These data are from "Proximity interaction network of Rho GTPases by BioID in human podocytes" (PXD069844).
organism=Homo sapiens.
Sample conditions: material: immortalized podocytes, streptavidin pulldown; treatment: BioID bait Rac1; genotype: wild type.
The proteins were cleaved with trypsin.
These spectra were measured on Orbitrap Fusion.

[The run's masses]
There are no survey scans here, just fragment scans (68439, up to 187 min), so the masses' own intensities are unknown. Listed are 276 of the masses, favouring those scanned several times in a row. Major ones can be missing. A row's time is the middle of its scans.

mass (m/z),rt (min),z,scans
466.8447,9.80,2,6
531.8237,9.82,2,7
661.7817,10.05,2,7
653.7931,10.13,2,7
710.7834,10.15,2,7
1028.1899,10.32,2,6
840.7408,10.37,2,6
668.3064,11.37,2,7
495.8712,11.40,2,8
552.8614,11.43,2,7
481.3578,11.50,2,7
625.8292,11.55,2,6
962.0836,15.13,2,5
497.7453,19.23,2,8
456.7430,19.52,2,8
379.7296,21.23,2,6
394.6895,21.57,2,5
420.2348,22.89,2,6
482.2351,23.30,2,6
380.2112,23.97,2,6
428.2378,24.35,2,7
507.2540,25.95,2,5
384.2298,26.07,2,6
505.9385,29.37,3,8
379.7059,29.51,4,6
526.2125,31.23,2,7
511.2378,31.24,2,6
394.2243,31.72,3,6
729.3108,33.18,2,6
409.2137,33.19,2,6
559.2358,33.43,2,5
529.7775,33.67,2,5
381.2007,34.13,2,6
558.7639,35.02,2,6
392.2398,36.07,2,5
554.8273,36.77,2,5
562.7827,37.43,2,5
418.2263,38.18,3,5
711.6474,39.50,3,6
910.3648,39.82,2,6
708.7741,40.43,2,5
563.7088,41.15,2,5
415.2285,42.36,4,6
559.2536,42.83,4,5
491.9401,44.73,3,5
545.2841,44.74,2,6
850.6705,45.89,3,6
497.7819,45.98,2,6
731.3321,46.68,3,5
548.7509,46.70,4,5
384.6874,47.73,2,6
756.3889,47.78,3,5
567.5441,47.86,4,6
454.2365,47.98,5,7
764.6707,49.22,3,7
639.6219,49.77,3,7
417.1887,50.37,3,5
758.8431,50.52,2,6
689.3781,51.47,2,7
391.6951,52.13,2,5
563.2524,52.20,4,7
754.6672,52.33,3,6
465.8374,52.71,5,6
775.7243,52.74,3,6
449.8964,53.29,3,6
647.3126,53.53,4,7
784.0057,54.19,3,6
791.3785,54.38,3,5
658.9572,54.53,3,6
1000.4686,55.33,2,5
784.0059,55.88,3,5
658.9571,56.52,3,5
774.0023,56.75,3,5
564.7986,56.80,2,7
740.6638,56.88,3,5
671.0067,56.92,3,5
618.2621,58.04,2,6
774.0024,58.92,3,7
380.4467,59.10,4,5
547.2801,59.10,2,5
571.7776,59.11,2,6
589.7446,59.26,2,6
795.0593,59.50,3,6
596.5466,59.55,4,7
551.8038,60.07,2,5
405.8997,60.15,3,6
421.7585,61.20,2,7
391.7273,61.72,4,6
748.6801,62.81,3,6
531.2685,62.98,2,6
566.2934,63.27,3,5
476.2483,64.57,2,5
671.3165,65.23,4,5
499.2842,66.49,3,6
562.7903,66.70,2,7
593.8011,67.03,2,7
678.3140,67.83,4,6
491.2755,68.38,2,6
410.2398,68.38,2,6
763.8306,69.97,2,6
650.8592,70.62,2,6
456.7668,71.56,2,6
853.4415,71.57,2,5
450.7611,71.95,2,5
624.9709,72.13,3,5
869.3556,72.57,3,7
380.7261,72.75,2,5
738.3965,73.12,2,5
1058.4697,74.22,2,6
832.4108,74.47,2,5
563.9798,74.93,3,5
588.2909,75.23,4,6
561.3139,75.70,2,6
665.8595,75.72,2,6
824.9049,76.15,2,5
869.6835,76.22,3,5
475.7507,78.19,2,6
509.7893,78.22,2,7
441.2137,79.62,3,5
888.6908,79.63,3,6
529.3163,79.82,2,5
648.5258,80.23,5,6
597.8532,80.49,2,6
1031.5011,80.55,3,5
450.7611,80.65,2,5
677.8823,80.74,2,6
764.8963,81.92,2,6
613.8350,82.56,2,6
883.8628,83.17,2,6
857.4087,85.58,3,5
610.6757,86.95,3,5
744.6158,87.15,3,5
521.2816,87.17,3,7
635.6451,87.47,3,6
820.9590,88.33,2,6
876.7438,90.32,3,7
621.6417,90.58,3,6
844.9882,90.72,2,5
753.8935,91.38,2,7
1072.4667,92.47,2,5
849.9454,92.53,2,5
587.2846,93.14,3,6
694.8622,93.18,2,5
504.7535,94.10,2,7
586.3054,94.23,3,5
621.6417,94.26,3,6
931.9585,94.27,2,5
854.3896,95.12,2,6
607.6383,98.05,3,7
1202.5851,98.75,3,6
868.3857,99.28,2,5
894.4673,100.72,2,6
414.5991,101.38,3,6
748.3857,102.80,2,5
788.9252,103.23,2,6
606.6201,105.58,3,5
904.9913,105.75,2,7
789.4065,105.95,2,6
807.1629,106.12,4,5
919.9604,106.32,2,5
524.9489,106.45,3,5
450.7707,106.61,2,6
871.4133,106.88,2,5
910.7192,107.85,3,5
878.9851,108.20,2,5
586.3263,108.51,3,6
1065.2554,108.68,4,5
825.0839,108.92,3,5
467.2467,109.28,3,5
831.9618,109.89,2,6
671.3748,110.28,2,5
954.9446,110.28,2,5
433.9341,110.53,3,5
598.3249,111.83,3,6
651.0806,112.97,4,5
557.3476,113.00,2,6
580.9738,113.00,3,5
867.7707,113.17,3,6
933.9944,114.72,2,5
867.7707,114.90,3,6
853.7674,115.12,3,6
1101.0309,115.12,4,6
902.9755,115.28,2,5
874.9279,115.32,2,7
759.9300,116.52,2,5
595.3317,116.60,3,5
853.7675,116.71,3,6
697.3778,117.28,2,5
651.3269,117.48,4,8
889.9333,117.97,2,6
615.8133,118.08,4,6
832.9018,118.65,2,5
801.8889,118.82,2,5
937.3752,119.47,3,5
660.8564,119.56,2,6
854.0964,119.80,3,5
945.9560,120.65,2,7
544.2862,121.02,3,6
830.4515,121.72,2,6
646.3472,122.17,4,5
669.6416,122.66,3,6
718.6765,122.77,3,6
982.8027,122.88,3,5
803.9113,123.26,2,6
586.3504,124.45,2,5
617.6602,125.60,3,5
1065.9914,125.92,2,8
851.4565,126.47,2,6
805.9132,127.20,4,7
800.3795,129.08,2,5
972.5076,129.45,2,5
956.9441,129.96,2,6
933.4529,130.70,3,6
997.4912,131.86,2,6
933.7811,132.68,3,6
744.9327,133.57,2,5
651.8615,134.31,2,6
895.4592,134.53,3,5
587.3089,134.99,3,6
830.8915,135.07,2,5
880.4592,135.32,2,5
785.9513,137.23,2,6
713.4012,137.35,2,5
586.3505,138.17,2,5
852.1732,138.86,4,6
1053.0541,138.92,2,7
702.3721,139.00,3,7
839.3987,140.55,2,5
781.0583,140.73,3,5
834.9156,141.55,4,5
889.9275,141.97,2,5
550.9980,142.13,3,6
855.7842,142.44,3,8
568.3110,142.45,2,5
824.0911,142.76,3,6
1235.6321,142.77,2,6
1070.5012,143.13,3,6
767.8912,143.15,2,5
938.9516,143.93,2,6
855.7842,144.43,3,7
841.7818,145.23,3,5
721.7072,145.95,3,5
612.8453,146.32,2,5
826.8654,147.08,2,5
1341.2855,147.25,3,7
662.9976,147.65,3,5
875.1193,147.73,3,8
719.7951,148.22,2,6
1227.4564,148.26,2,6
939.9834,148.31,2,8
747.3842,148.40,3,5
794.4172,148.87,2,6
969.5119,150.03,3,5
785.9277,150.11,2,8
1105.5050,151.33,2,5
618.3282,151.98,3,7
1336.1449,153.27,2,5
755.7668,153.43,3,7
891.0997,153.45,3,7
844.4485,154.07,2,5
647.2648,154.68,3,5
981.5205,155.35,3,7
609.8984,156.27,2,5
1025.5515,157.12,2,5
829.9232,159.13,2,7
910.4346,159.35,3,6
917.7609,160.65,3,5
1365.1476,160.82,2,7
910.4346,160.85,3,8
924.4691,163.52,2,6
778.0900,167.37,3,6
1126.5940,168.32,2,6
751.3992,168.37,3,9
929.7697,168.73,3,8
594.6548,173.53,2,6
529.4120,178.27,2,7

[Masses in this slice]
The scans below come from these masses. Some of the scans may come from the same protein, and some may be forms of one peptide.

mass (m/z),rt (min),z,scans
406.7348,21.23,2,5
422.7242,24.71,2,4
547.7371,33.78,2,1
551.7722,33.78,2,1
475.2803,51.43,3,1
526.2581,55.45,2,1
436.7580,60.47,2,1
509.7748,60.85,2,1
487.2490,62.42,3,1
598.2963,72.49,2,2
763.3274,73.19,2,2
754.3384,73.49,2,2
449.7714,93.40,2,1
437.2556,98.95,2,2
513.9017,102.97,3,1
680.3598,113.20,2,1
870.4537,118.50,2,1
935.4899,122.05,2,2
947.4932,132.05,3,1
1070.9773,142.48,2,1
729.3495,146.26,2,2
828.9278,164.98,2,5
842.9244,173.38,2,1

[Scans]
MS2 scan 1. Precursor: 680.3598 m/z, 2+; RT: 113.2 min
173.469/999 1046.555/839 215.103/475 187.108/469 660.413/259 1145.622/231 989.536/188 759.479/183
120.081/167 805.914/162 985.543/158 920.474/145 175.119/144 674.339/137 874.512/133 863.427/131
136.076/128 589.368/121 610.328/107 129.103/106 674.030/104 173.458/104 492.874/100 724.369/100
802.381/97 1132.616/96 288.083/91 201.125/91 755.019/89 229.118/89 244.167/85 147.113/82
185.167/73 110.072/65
Matches:
1. DVVGN(deam)DVATILSR (0.99)
Source protein: Actin-binding protein WASF2 (WASF2, Q9Y6W5)
Peak identities:
* 175.12 = y1
* 589.37 = y5
* 660.41 = y6
* 759.48 = y7
* 874.51 = y8
* 989.54 = y9
* 1046.56 = y10
* 1145.62 = y11
* 215.10 = b2
* 187.11 = a2
* 201.13 = LS internal
* 288.08 = GN(deam)D internal

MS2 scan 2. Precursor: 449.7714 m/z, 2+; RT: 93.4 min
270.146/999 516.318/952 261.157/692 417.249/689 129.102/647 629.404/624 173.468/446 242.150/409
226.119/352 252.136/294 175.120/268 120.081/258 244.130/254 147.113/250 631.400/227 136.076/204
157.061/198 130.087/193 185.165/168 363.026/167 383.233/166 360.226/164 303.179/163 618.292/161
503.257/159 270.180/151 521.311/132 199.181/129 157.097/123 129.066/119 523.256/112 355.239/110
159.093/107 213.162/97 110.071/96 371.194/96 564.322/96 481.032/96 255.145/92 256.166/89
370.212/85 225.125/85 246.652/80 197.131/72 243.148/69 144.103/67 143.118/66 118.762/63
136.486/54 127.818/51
Matches:
1. (fo)-QLIVGVNK (0.90)
Source protein: Elongation factor 1-alpha 1 (EEF1A1, P68104) (or a close relative)
Peak identities:
* 147.11 = y1
* 261.16 = y2
* 360.23 = y3
* 417.25 = y4
* 516.32 = y5
* 629.40 = y6
* 157.06 = b1
* 270.15 = b2
* 383.23 = b3
* 129.10 = y1-H2O
* 130.09 = y1-NH3
* 243.15 = y2-H2O
* 244.13 = y2-NH3
* 252.14 = b2-H2O
* 521.31 = b5-H2O
* 129.07 = a1
* 242.15 = a2
* 355.24 = a3
* 157.10 = VG internal
* 185.17 = IV-CO internal
* 213.16 = IV internal
* 256.17 = VGV internal
* 270.18 = IVG internal
* 370.21 = VGVN internal

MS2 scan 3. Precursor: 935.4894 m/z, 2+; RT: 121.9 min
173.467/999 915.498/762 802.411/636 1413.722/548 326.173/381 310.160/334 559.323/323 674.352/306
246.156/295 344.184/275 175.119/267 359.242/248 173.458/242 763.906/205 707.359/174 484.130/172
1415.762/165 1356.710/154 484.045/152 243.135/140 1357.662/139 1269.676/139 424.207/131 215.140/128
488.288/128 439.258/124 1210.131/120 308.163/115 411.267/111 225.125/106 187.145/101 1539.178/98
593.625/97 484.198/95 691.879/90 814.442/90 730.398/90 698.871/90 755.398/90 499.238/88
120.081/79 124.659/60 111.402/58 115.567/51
Matches:
1. ELTIGSK(bio)LQDAEIAR (0.90)
Source protein: Protein S100-A6 (S100A6, P06703)
Peak identities:
* 175.12 = y1
* 246.16 = y2
* 359.24 = y3
* 488.29 = y4
* 559.32 = y5
* 674.35 = y6
* 802.41 = y7
* 915.50 = y8
* 1269.68 = y9
* 1356.71 = y10
* 1413.72 = y11
* 707.36 = y11++
* 763.91 = y12++
* 814.44 = y13++
* 243.14 = b2
* 344.18 = b3
* 755.40 = y12-NH3++
* 225.13 = b2-H2O
* 326.17 = b3-H2O
* 439.26 = b4-H2O
* 215.14 = a2
* 499.24 = GSK(bio) internal

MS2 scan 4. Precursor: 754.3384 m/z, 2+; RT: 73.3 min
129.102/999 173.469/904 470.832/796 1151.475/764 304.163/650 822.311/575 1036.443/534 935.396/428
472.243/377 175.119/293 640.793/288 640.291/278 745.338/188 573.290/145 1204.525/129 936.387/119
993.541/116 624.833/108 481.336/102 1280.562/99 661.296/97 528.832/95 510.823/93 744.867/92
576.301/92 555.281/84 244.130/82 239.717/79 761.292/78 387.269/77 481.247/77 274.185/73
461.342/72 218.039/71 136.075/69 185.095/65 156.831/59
Matches:
1. (fo)-SIKDTIC(cm)NQDER (0.85)
Source protein: Coronin-1C (CORO1C, Q9ULV4)
Peak identities:
* 175.12 = y1
* 304.16 = y2
* 661.30 = y5
* 822.31 = y6
* 935.40 = y7
* 1036.44 = y8
* 1151.48 = y9
* 640.29 = y10++
* 472.24 = b4
* 573.29 = b5
* 1204.53 = b10
* 555.28 = b5-H2O
* 745.34 = precursor-H2O++
* 244.13 = KD internal
* 640.79 = y10++ 13C

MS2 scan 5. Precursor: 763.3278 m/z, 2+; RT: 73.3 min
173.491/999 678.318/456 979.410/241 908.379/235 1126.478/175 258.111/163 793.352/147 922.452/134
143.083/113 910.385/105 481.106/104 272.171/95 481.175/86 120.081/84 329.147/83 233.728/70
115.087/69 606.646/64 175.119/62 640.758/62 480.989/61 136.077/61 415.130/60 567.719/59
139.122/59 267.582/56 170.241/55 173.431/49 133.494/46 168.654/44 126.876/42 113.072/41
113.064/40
Matches:
1. AAAGEFADDPC(cm)SSVK (0.90)
Source protein: Catenin alpha-1 (CTNNA1, P35221)
Peak identities:
* 678.32 = y6
* 793.35 = y7
* 908.38 = y8
* 979.41 = y9
* 1126.48 = y10
* 143.08 = b2
* 115.09 = a2
* 258.11 = AGE internal
* 329.15 = AAGE internal
* 120.08 = imm F

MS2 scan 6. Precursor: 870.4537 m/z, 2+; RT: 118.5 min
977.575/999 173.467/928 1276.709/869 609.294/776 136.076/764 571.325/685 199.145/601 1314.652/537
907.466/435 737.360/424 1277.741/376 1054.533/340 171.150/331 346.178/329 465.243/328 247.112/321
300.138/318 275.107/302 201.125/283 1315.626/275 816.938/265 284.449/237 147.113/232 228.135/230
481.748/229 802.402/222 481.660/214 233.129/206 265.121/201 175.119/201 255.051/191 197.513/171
Matches:
1. VVINPYFGLGAPDYSK (0.90)
Source protein: Krev interaction trapped protein 1 (KRIT1, O00522)
Peak identities:
* 147.11 = y1
* 609.29 = y5
* 737.36 = y7
* 907.47 = y9
* 1054.53 = y10
* 1314.65 = y12
* 199.15 = b2
* 171.15 = a2
* 228.14 = GLG internal
* 136.08 = imm Y

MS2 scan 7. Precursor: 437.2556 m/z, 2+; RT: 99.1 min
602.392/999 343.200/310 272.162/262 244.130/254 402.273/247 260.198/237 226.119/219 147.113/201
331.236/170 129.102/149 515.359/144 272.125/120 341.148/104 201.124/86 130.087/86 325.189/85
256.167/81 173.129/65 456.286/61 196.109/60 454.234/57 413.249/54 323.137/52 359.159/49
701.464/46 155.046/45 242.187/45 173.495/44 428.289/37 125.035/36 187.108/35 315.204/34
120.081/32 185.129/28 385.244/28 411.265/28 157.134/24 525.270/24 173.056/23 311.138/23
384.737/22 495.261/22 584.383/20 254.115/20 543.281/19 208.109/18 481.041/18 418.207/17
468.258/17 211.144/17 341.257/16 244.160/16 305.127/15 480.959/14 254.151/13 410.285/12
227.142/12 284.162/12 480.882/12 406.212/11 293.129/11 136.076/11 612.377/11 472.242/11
Matches:
1. (fo)-SGVSLAALK (0.85)
Source protein: Histone H1.4 (H1-4, P10412) (or a close relative)
Peak identities:
* 147.11 = y1
* 260.20 = y2
* 331.24 = y3
* 402.27 = y4
* 515.36 = y5
* 602.39 = y6
* 701.46 = y7
* 173.06 = b2
* 272.13 = b3
* 359.16 = b4
* 472.24 = b5
* 543.28 = b6
* 129.10 = y1-H2O
* 130.09 = y1-NH3
* 242.19 = y2-H2O
* 385.24 = y4-NH3
* 584.38 = y6-H2O
* 155.05 = b2-H2O
* 254.12 = b3-H2O
* 341.15 = b4-H2O
* 454.23 = b5-H2O
* 525.27 = b6-H2O
* 244.13 = a3
* 157.13 = LA-CO internal
* 173.13 = SL-CO internal
* 185.13 = LA internal
* 187.11 = VS internal
* 201.12 = SL internal
* 254.15 = SLA-H2O internal
* 256.17 = LAA internal
* 272.16 = SLA internal
* 343.20 = SLAA internal

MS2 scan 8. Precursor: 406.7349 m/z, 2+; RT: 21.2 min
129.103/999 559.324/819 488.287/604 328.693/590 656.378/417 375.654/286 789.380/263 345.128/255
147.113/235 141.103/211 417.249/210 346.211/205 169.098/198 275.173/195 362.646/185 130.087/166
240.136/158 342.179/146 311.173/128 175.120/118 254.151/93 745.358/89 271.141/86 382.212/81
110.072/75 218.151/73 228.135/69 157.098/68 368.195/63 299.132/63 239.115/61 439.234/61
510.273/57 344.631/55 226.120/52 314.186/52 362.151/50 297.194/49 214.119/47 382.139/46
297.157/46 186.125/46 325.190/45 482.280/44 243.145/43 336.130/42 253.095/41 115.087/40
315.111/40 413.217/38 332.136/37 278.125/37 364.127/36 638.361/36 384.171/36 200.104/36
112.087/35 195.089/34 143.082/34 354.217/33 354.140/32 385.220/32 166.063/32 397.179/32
Matches:
1. (fo)-KPAAAAGAK (0.85)
Source protein: Histone H1.4 (H1-4, P10412)
Peak identities:
* 147.11 = y1
* 218.15 = y2
* 275.17 = y3
* 346.21 = y4
* 417.25 = y5
* 488.29 = y6
* 559.32 = y7
* 656.38 = y8
* 328.69 = y8++
* 157.10 = b1
* 254.15 = b2
* 325.19 = b3
* 130.09 = y1-NH3
* 129.10 = a1
* 297.19 = a3
* 115.09 = AA-CO internal
* 141.10 = PA-CO internal
* 143.08 = AA internal
* 169.10 = PA internal
* 200.10 = AAG internal
* 214.12 = AAA internal
* 240.14 = PAA internal
* 271.14 = AAAG internal
* 311.17 = PAAA internal
* 382.21 = PAAAA internal
* 439.23 = PAAAAG internal

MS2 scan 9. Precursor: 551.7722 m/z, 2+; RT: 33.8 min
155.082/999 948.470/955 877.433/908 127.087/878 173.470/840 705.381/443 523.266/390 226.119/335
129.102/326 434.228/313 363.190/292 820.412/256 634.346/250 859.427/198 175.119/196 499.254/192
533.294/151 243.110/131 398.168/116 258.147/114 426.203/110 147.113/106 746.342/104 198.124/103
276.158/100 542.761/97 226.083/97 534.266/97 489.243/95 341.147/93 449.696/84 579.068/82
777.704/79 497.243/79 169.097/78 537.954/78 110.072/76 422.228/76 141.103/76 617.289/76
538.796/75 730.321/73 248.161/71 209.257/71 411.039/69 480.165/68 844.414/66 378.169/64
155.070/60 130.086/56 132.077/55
Matches:
1. GPAGDATVASEK (0.99)
Source protein: Neutral amino acid transporter B(0) (SLC1A5, Q15758)
Peak identities:
* 147.11 = y1
* 276.16 = y2
* 363.19 = y3
* 434.23 = y4
* 533.29 = y5
* 634.35 = y6
* 705.38 = y7
* 820.41 = y8
* 877.43 = y9
* 948.47 = y10
* 523.27 = y11++
* 155.08 = b2
* 226.12 = b3
* 398.17 = b5
* 129.10 = y1-H2O
* 130.09 = y1-NH3
* 258.15 = y2-H2O
* 859.43 = y9-H2O
* 127.09 = a2
* 198.12 = a3
* 141.10 = PA-CO internal
* 169.10 = PA internal
* 341.15 = PAGD internal

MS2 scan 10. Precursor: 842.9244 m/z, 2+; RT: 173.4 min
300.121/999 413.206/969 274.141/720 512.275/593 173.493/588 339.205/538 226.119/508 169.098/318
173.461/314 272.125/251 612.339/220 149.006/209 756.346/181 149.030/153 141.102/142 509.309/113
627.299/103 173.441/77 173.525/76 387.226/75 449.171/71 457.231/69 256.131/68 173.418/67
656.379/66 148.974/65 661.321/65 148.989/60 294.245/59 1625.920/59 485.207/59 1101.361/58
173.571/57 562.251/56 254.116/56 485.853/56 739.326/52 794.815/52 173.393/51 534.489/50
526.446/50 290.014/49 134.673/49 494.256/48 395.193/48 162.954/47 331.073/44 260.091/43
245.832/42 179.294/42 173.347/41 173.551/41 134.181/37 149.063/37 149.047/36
Matches:
1. (fo)-DGVLVDEFGLPQIPAS (0.85)
Source protein: Charged multivesicular body protein 5 (CHMP5, Q9NZZ3)
Peak identities:
* 274.14 = y3
* 387.23 = y4
* 612.34 = y6
* 300.12 = b3
* 413.21 = b4
* 512.28 = b5
* 627.30 = b6
* 756.35 = b7
* 256.13 = y3-H2O
* 395.19 = b4-H2O
* 272.13 = a3
* 141.10 = PA-CO internal
* 169.10 = PA internal
* 226.12 = PQ internal
* 339.21 = LPQ internal
* 449.17 = DEFG internal
* 457.23 = LVDE internal

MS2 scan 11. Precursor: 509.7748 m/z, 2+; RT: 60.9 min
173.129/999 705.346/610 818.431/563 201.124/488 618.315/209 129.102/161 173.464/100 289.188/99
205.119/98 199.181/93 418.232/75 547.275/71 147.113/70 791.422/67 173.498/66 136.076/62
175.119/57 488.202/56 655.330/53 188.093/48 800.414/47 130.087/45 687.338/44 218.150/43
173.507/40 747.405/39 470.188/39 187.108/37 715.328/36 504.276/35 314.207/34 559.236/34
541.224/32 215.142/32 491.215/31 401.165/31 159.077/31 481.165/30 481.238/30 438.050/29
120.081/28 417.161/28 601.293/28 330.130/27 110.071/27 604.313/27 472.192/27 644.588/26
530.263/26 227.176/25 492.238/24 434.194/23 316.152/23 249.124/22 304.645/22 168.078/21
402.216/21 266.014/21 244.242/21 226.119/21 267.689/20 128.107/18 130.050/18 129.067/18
Matches:
1. SLLSAEEAAK (0.99)
Source protein: Staphylococcal nuclease domain-containing protein 1 (SND1, Q7KZF4)
Peak identities:
* 147.11 = y1
* 218.15 = y2
* 289.19 = y3
* 418.23 = y4
* 547.28 = y5
* 618.32 = y6
* 705.35 = y7
* 818.43 = y8
* 201.12 = b2
* 314.21 = b3
* 129.10 = y1-H2O
* 130.09 = y1-NH3
* 601.29 = y6-NH3
* 687.34 = y7-H2O
* 800.41 = y8-H2O
* 173.13 = a2
* 159.08 = SA internal
* 199.18 = LL-CO internal
* 227.18 = LL internal
* 330.13 = AEE internal
* 417.16 = SAEE internal

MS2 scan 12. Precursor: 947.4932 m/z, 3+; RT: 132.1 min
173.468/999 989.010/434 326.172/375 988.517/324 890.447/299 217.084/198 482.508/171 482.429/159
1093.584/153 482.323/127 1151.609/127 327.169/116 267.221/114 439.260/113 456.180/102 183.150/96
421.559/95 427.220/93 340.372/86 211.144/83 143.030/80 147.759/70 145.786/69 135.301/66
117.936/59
Matches:
1. SELPLDPLPVPTEEGNPLLK(bio)HYR (0.25)
Source protein: Neutral amino acid transporter B(0) (SLC1A5, Q15758), if the peptide is right
Peak identities:
* 890.45 = y13++
* 988.52 = y15++
* 1093.58 = y17++
* 217.08 = b2
* 427.22 = b4
* 326.17 = PLD internal
* 439.26 = LPLD internal
* 989.01 = y15++ 13C

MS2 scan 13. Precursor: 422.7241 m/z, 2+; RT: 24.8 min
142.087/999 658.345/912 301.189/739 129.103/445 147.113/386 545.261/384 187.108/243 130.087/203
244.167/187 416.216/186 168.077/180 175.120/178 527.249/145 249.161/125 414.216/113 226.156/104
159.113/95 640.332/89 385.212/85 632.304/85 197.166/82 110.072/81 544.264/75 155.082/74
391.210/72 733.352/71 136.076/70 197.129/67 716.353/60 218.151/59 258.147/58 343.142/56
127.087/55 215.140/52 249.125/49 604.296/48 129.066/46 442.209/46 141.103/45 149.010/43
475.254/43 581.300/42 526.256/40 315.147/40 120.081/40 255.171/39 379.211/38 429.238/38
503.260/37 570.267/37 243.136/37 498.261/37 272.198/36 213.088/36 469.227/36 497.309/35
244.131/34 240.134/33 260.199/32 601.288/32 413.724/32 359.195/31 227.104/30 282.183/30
Matches:
1. K(cm)LEDGPK (0.75)
Source protein: Elongation factor 1-alpha 1 (EEF1A1, P68104) (or a close relative), if the peptide is right
Peak identities:
* 147.11 = y1
* 244.17 = y2
* 301.19 = y3
* 416.22 = y4
* 545.26 = y5
* 658.35 = y6
* 429.24 = b3
* 544.26 = b4
* 601.29 = b5
* 129.10 = y1-H2O
* 130.09 = y1-NH3
* 226.16 = y2-H2O
* 527.25 = y5-H2O
* 640.33 = y6-H2O
* 282.18 = b2-H2O
* 526.26 = b4-H2O
* 159.11 = a1
* 272.20 = a2
* 413.72 = precursor-H2O++
* 414.22 = precursor-NH3++
* 127.09 = GP-CO internal
* 155.08 = GP internal
* 215.14 = LE-CO internal
* 243.14 = LE internal

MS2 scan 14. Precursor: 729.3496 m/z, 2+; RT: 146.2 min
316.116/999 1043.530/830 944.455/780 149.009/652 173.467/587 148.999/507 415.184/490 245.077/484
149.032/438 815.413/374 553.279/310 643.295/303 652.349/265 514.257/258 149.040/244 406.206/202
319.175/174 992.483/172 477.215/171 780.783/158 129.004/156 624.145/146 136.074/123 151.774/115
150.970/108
Matches:
1. (fo)-SEAVVEYVFSGSR (0.80)
2. S(fo)EAVVEYVFSGSR (0.10)
These differ only in where the modification sits.
Source protein: Staphylococcal nuclease domain-containing protein 1 (SND1, Q7KZF4)
Peak identities, assuming the first:
* 319.18 = y3
* 406.21 = y4
* 553.28 = y5
* 652.35 = y6
* 815.41 = y7
* 944.46 = y8
* 1043.53 = y9
* 245.08 = b2
* 316.12 = b3
* 415.18 = b4
* 514.26 = b5
* 643.30 = b6
* 136.07 = imm Y

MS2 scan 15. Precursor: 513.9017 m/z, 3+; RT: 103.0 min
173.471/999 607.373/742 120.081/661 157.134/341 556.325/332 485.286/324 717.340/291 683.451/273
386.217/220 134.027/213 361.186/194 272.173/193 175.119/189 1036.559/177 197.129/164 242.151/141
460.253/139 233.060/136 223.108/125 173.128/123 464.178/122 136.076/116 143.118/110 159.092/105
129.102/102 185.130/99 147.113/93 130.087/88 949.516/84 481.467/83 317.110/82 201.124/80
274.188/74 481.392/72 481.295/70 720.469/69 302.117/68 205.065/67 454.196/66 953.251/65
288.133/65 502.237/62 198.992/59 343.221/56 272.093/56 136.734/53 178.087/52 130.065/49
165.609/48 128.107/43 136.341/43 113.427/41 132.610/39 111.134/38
Matches:
1. VTWDSSFC(cm)AVNPR (0.99)
Source protein: Coronin-1C (CORO1C, Q9ULV4)
Peak identities:
* 175.12 = y1
* 272.17 = y2
* 386.22 = y3
* 485.29 = y4
* 556.33 = y5
* 717.34 = y6
* 201.12 = b2
* 502.24 = b4
* 173.13 = a2
* 120.08 = imm F
* 159.09 = imm W

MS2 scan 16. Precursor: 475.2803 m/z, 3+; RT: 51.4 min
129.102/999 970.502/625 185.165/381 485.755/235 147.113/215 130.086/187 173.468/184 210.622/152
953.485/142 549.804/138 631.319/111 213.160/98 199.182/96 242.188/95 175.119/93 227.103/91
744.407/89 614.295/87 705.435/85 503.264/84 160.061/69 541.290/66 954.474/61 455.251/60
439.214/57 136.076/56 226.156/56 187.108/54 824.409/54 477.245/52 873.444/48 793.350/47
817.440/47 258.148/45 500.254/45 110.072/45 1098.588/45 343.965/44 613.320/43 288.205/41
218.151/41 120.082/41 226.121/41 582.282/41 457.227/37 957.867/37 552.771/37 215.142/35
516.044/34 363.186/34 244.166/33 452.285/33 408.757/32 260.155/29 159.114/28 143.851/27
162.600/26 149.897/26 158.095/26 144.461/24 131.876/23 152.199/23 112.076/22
Matches:
1. VLIKPEIQNNQK (0.99)
Source protein: Pleckstrin homology domain-containing family A member 5 (PLEKHA5, Q9HAU0)
Peak identities:
* 147.11 = y1
* 503.26 = y4
* 631.32 = y5
* 744.41 = y6
* 873.44 = y7
* 970.50 = y8
* 485.76 = y8++
* 1098.59 = y9
* 549.80 = y9++
* 213.16 = b2
* 129.10 = y1-H2O
* 130.09 = y1-NH3
* 258.15 = y2-NH3
* 614.30 = y5-NH3
* 953.49 = y8-NH3
* 477.25 = y8-NH3++
* 541.29 = y9-NH3++
* 452.29 = b8-H2O++
* 185.17 = a2
* 226.16 = KP internal
* 227.10 = PE internal
* 242.19 = IK internal

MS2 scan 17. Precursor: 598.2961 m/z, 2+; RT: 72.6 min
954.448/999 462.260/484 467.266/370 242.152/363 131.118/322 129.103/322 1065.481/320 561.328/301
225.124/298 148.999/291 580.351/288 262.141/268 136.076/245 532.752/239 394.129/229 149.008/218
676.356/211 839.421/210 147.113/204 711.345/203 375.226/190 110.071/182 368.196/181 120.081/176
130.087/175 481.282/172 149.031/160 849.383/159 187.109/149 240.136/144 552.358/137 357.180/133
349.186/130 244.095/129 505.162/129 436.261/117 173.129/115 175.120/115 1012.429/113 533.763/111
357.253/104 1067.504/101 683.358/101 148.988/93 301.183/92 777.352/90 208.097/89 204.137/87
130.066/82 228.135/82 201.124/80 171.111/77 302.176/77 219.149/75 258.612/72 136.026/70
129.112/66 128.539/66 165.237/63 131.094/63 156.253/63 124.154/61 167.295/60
Matches:
1. IQDYDVSLDK (0.99)
Source protein: Ubiquitin carboxyl-terminal hydrolase 7 (USP7, Q93009)
Peak identities:
* 147.11 = y1
* 262.14 = y2
* 375.23 = y3
* 462.26 = y4
* 561.33 = y5
* 676.36 = y6
* 839.42 = y7
* 954.45 = y8
* 242.15 = b2
* 357.18 = b3
* 129.10 = y1-H2O
* 130.09 = y1-NH3
* 1065.48 = y9-NH3
* 532.75 = y9-H2O++
* 225.12 = b2-NH3
* 173.13 = SL-CO internal
* 187.11 = VS internal
* 201.12 = SL internal
* 244.10 = QD internal
* 394.13 = DYD internal
* 136.08 = imm Y

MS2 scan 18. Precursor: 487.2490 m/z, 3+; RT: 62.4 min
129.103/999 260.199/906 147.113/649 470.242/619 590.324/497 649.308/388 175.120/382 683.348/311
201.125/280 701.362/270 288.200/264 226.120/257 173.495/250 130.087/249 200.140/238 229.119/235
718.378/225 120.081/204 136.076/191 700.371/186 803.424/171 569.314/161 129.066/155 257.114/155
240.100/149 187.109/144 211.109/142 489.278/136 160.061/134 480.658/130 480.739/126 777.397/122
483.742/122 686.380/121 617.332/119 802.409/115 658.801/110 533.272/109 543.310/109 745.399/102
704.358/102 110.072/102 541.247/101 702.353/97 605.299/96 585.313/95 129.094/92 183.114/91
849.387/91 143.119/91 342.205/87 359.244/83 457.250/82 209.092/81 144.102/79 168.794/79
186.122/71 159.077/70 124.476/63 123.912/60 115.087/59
Matches:
1. (fo)-RGLDVNKC(cm)EIAR (0.70)
Source protein: Coronin-1C (CORO1C, Q9ULV4), if the peptide is right
Peak identities:
* 175.12 = y1
* 359.24 = y3
* 649.31 = y5
* 777.40 = y6
* 470.24 = b4
* 569.31 = b5
* 683.35 = b6

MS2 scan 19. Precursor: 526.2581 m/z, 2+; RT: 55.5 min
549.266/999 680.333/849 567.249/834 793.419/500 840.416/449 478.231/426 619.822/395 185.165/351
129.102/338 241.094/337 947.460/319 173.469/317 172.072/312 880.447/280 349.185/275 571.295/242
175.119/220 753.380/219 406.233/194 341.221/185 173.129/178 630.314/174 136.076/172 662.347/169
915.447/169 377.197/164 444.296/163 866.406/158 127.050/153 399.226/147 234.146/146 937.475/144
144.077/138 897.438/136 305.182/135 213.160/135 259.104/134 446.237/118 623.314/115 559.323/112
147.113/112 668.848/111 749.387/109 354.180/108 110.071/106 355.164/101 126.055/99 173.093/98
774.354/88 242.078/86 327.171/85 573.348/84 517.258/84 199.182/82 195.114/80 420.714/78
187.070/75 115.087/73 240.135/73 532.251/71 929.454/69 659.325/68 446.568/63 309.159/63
Matches:
1. NGSLIC(cm)TASK (0.99)
Source protein: Coronin-1C (CORO1C, Q9ULV4)
Peak identities:
* 147.11 = y1
* 234.15 = y2
* 305.18 = y3
* 406.23 = y4
* 567.25 = y5
* 680.33 = y6
* 793.42 = y7
* 880.45 = y8
* 937.48 = y9
* 172.07 = b2
* 259.10 = b3
* 129.10 = y1-H2O
* 241.09 = b3-H2O
* 242.08 = b3-NH3
* 354.18 = b4-H2O
* 355.16 = b4-NH3
* 144.08 = a2
* 517.26 = precursor-H2O++

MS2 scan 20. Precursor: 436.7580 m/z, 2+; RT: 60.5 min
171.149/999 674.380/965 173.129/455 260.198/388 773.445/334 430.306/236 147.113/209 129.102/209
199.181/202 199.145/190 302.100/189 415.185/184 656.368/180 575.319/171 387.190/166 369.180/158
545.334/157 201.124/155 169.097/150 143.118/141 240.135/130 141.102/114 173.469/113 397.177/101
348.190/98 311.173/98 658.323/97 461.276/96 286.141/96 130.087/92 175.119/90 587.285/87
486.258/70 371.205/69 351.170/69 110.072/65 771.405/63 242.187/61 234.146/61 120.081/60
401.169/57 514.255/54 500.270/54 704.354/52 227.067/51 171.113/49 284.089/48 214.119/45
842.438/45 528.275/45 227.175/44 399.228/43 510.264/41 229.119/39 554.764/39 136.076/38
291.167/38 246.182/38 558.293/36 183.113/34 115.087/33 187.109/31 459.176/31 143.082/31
Matches:
1. VVEDGILK (0.99)
Source protein: Catenin alpha-1 (CTNNA1, P35221)
Peak identities:
* 147.11 = y1
* 260.20 = y2
* 430.31 = y4
* 545.33 = y5
* 674.38 = y6
* 773.45 = y7
* 199.15 = b2
* 129.10 = y1-H2O
* 130.09 = y1-NH3
* 242.19 = y2-H2O
* 656.37 = y6-H2O
* 171.15 = a2
* 143.12 = GI-CO internal
* 171.11 = GI internal
* 199.18 = IL-CO internal
* 201.12 = VE-CO internal
* 227.18 = IL internal
* 229.12 = VE internal
* 284.09 = EDG-H2O internal
* 286.14 = DGI internal
* 302.10 = EDG internal
* 399.23 = DGIL internal
* 401.17 = VEDG internal
* 415.19 = EDGI internal

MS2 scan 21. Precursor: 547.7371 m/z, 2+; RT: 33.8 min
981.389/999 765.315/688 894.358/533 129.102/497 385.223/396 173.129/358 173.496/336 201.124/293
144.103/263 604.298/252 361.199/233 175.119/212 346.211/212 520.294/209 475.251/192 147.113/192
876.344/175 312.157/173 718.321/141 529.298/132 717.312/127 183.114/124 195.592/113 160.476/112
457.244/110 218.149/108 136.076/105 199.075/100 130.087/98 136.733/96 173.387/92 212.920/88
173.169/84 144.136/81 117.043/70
Matches:
1. LSEC(cm)EEQAK (0.99)
Source protein: Staphylococcal nuclease domain-containing protein 1 (SND1, Q7KZF4)
Peak identities:
* 147.11 = y1
* 218.15 = y2
* 346.21 = y3
* 475.25 = y4
* 604.30 = y5
* 765.32 = y6
* 894.36 = y7
* 981.39 = y8
* 201.12 = b2
* 129.10 = y1-H2O
* 130.09 = y1-NH3
* 457.24 = y4-H2O
* 876.34 = y7-H2O
* 183.11 = b2-H2O
* 312.16 = b3-H2O
* 173.13 = a2

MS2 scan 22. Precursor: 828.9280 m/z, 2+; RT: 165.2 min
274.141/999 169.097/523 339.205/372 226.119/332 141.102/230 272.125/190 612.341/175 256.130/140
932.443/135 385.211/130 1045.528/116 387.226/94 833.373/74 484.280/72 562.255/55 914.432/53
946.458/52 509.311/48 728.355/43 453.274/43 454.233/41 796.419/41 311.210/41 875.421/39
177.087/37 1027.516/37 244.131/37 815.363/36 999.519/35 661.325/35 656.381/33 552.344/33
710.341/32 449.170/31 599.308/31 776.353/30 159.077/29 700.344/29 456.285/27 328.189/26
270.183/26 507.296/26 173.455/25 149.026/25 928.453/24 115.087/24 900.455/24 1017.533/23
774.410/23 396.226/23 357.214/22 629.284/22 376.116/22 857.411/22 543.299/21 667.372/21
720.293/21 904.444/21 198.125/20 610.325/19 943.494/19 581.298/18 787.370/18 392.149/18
Relative to scan 10, the neutral mass is about 27.99 Da lighter. The peaks in common include scan 10's y3, y4 and y6. Shifted by that mass: scan 10's b3 to 272.13, b4 to 385.21, b5 to 484.28, b6 to 599.31, b7 to 728.36.
Matches:
1. DGVLVDEFGLPQIPAS (0.99)
Source protein: Charged multivesicular body protein 5 (CHMP5, Q9NZZ3)
Peak identities:
* 177.09 = y2
* 274.14 = y3
* 387.23 = y4
* 612.34 = y6
* 272.13 = b3
* 385.21 = b4
* 484.28 = b5
* 599.31 = b6
* 728.36 = b7
* 875.42 = b8
* 932.44 = b9
* 1045.53 = b10
* 159.08 = y2-H2O
* 256.13 = y3-H2O
* 581.30 = b6-H2O
* 710.34 = b7-H2O
* 857.41 = b8-H2O
* 914.43 = b9-H2O
* 1027.52 = b10-H2O
* 244.13 = a3
* 357.21 = a4
* 456.29 = a5
* 904.44 = a9
* 1017.53 = a10
* 141.10 = PA-CO internal
* 169.10 = PA internal
* 198.13 = PQ-CO internal
* 226.12 = PQ internal
* 270.18 = GVL internal
* 328.19 = LVD internal
* 339.21 = LPQ internal
* 392.15 = DEF internal
* 396.23 = GLPQ internal
* 449.17 = DEFG internal
* 507.30 = PQIPA internal

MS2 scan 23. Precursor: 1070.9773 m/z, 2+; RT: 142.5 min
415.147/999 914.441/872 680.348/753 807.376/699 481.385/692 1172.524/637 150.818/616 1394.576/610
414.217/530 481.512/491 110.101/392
Matches:
1. (pyro)-QSTDLPTGWEEAYTFEGAR (0.90)
Source protein: Pleckstrin homology domain-containing family A member 5 (PLEKHA5, Q9HAU0)
Peak identities:
* 680.35 = y6
* 914.44 = y8
* 1172.52 = y10
* 807.38 = y14++
* 415.15 = b4
* 414.22 = y4-H2O

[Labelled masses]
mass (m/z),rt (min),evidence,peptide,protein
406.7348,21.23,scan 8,(fo)-KPAAAAGAK,H1-4
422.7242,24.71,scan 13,K(cm)LEDGPK (uncertain),"EEF1A1 (or a close relative), if the peptide is right"
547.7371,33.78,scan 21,LSEC(cm)EEQAK,SND1
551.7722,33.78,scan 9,GPAGDATVASEK,SLC1A5
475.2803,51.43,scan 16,VLIKPEIQNNQK,PLEKHA5
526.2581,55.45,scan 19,NGSLIC(cm)TASK,CORO1C
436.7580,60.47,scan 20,VVEDGILK,CTNNA1
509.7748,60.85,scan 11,SLLSAEEAAK,SND1
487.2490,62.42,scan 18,(fo)-RGLDVNKC(cm)EIAR (uncertain),"CORO1C, if the peptide is right"
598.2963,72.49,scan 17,IQDYDVSLDK,USP7
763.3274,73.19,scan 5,AAAGEFADDPC(cm)SSVK,CTNNA1
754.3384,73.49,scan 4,(fo)-SIKDTIC(cm)NQDER,CORO1C
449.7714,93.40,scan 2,(fo)-QLIVGVNK,EEF1A1 (or a close relative)
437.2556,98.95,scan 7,(fo)-SGVSLAALK,H1-4 (or a close relative)
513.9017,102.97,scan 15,VTWDSSFC(cm)AVNPR,CORO1C
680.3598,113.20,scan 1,DVVGN(deam)DVATILSR,WASF2
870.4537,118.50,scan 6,VVINPYFGLGAPDYSK,KRIT1
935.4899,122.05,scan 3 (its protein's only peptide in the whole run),ELTIGSK(bio)LQDAEIAR,S100A6 (rests on one peptide)
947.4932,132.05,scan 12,SELPLDPLPVPTEEGNPLLK(bio)HYR (only a guess),"SLC1A5, if the peptide is right"
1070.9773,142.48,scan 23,(pyro)-QSTDLPTGWEEAYTFEGAR,PLEKHA5
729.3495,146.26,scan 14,(fo)-SEAVVEYVFSGSR (site uncertain),SND1
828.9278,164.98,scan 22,DGVLVDEFGLPQIPAS,CHMP5
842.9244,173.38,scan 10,(fo)-DGVLVDEFGLPQIPAS,CHMP5

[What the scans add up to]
- Scans 4, 15 and 19: 3 peptides of Coronin-1C (CORO1C, Q9ULV4). These scans cover residues 32-44, 185-194 and 450-461 of its 474 residues. Scan 18 may belong here too.
- Scans 5 and 20: 2 peptides of Catenin alpha-1 (CTNNA1, P35221). These scans cover residues 106-120 and 156-163 of its 906 residues.
- Scans 7 and 8: 2 peptides of Histone H1.4 (H1-4, P10412). These scans cover residues 55-63 and 160-168 of its 219 residues. 1 of the peptides could also come from a close relative.
- Scans 11, 14 and 21: 3 peptides of Staphylococcal nuclease domain-containing protein 1 (SND1, Q7KZF4). These scans cover residues 149-157, 527-539 and 642-651 of its 910 residues.
- Scans 16 and 23: 2 peptides of Pleckstrin homology domain-containing family A member 5 (PLEKHA5, Q9HAU0). These scans cover residues 54-72 and 298-309 of its 1116 residues.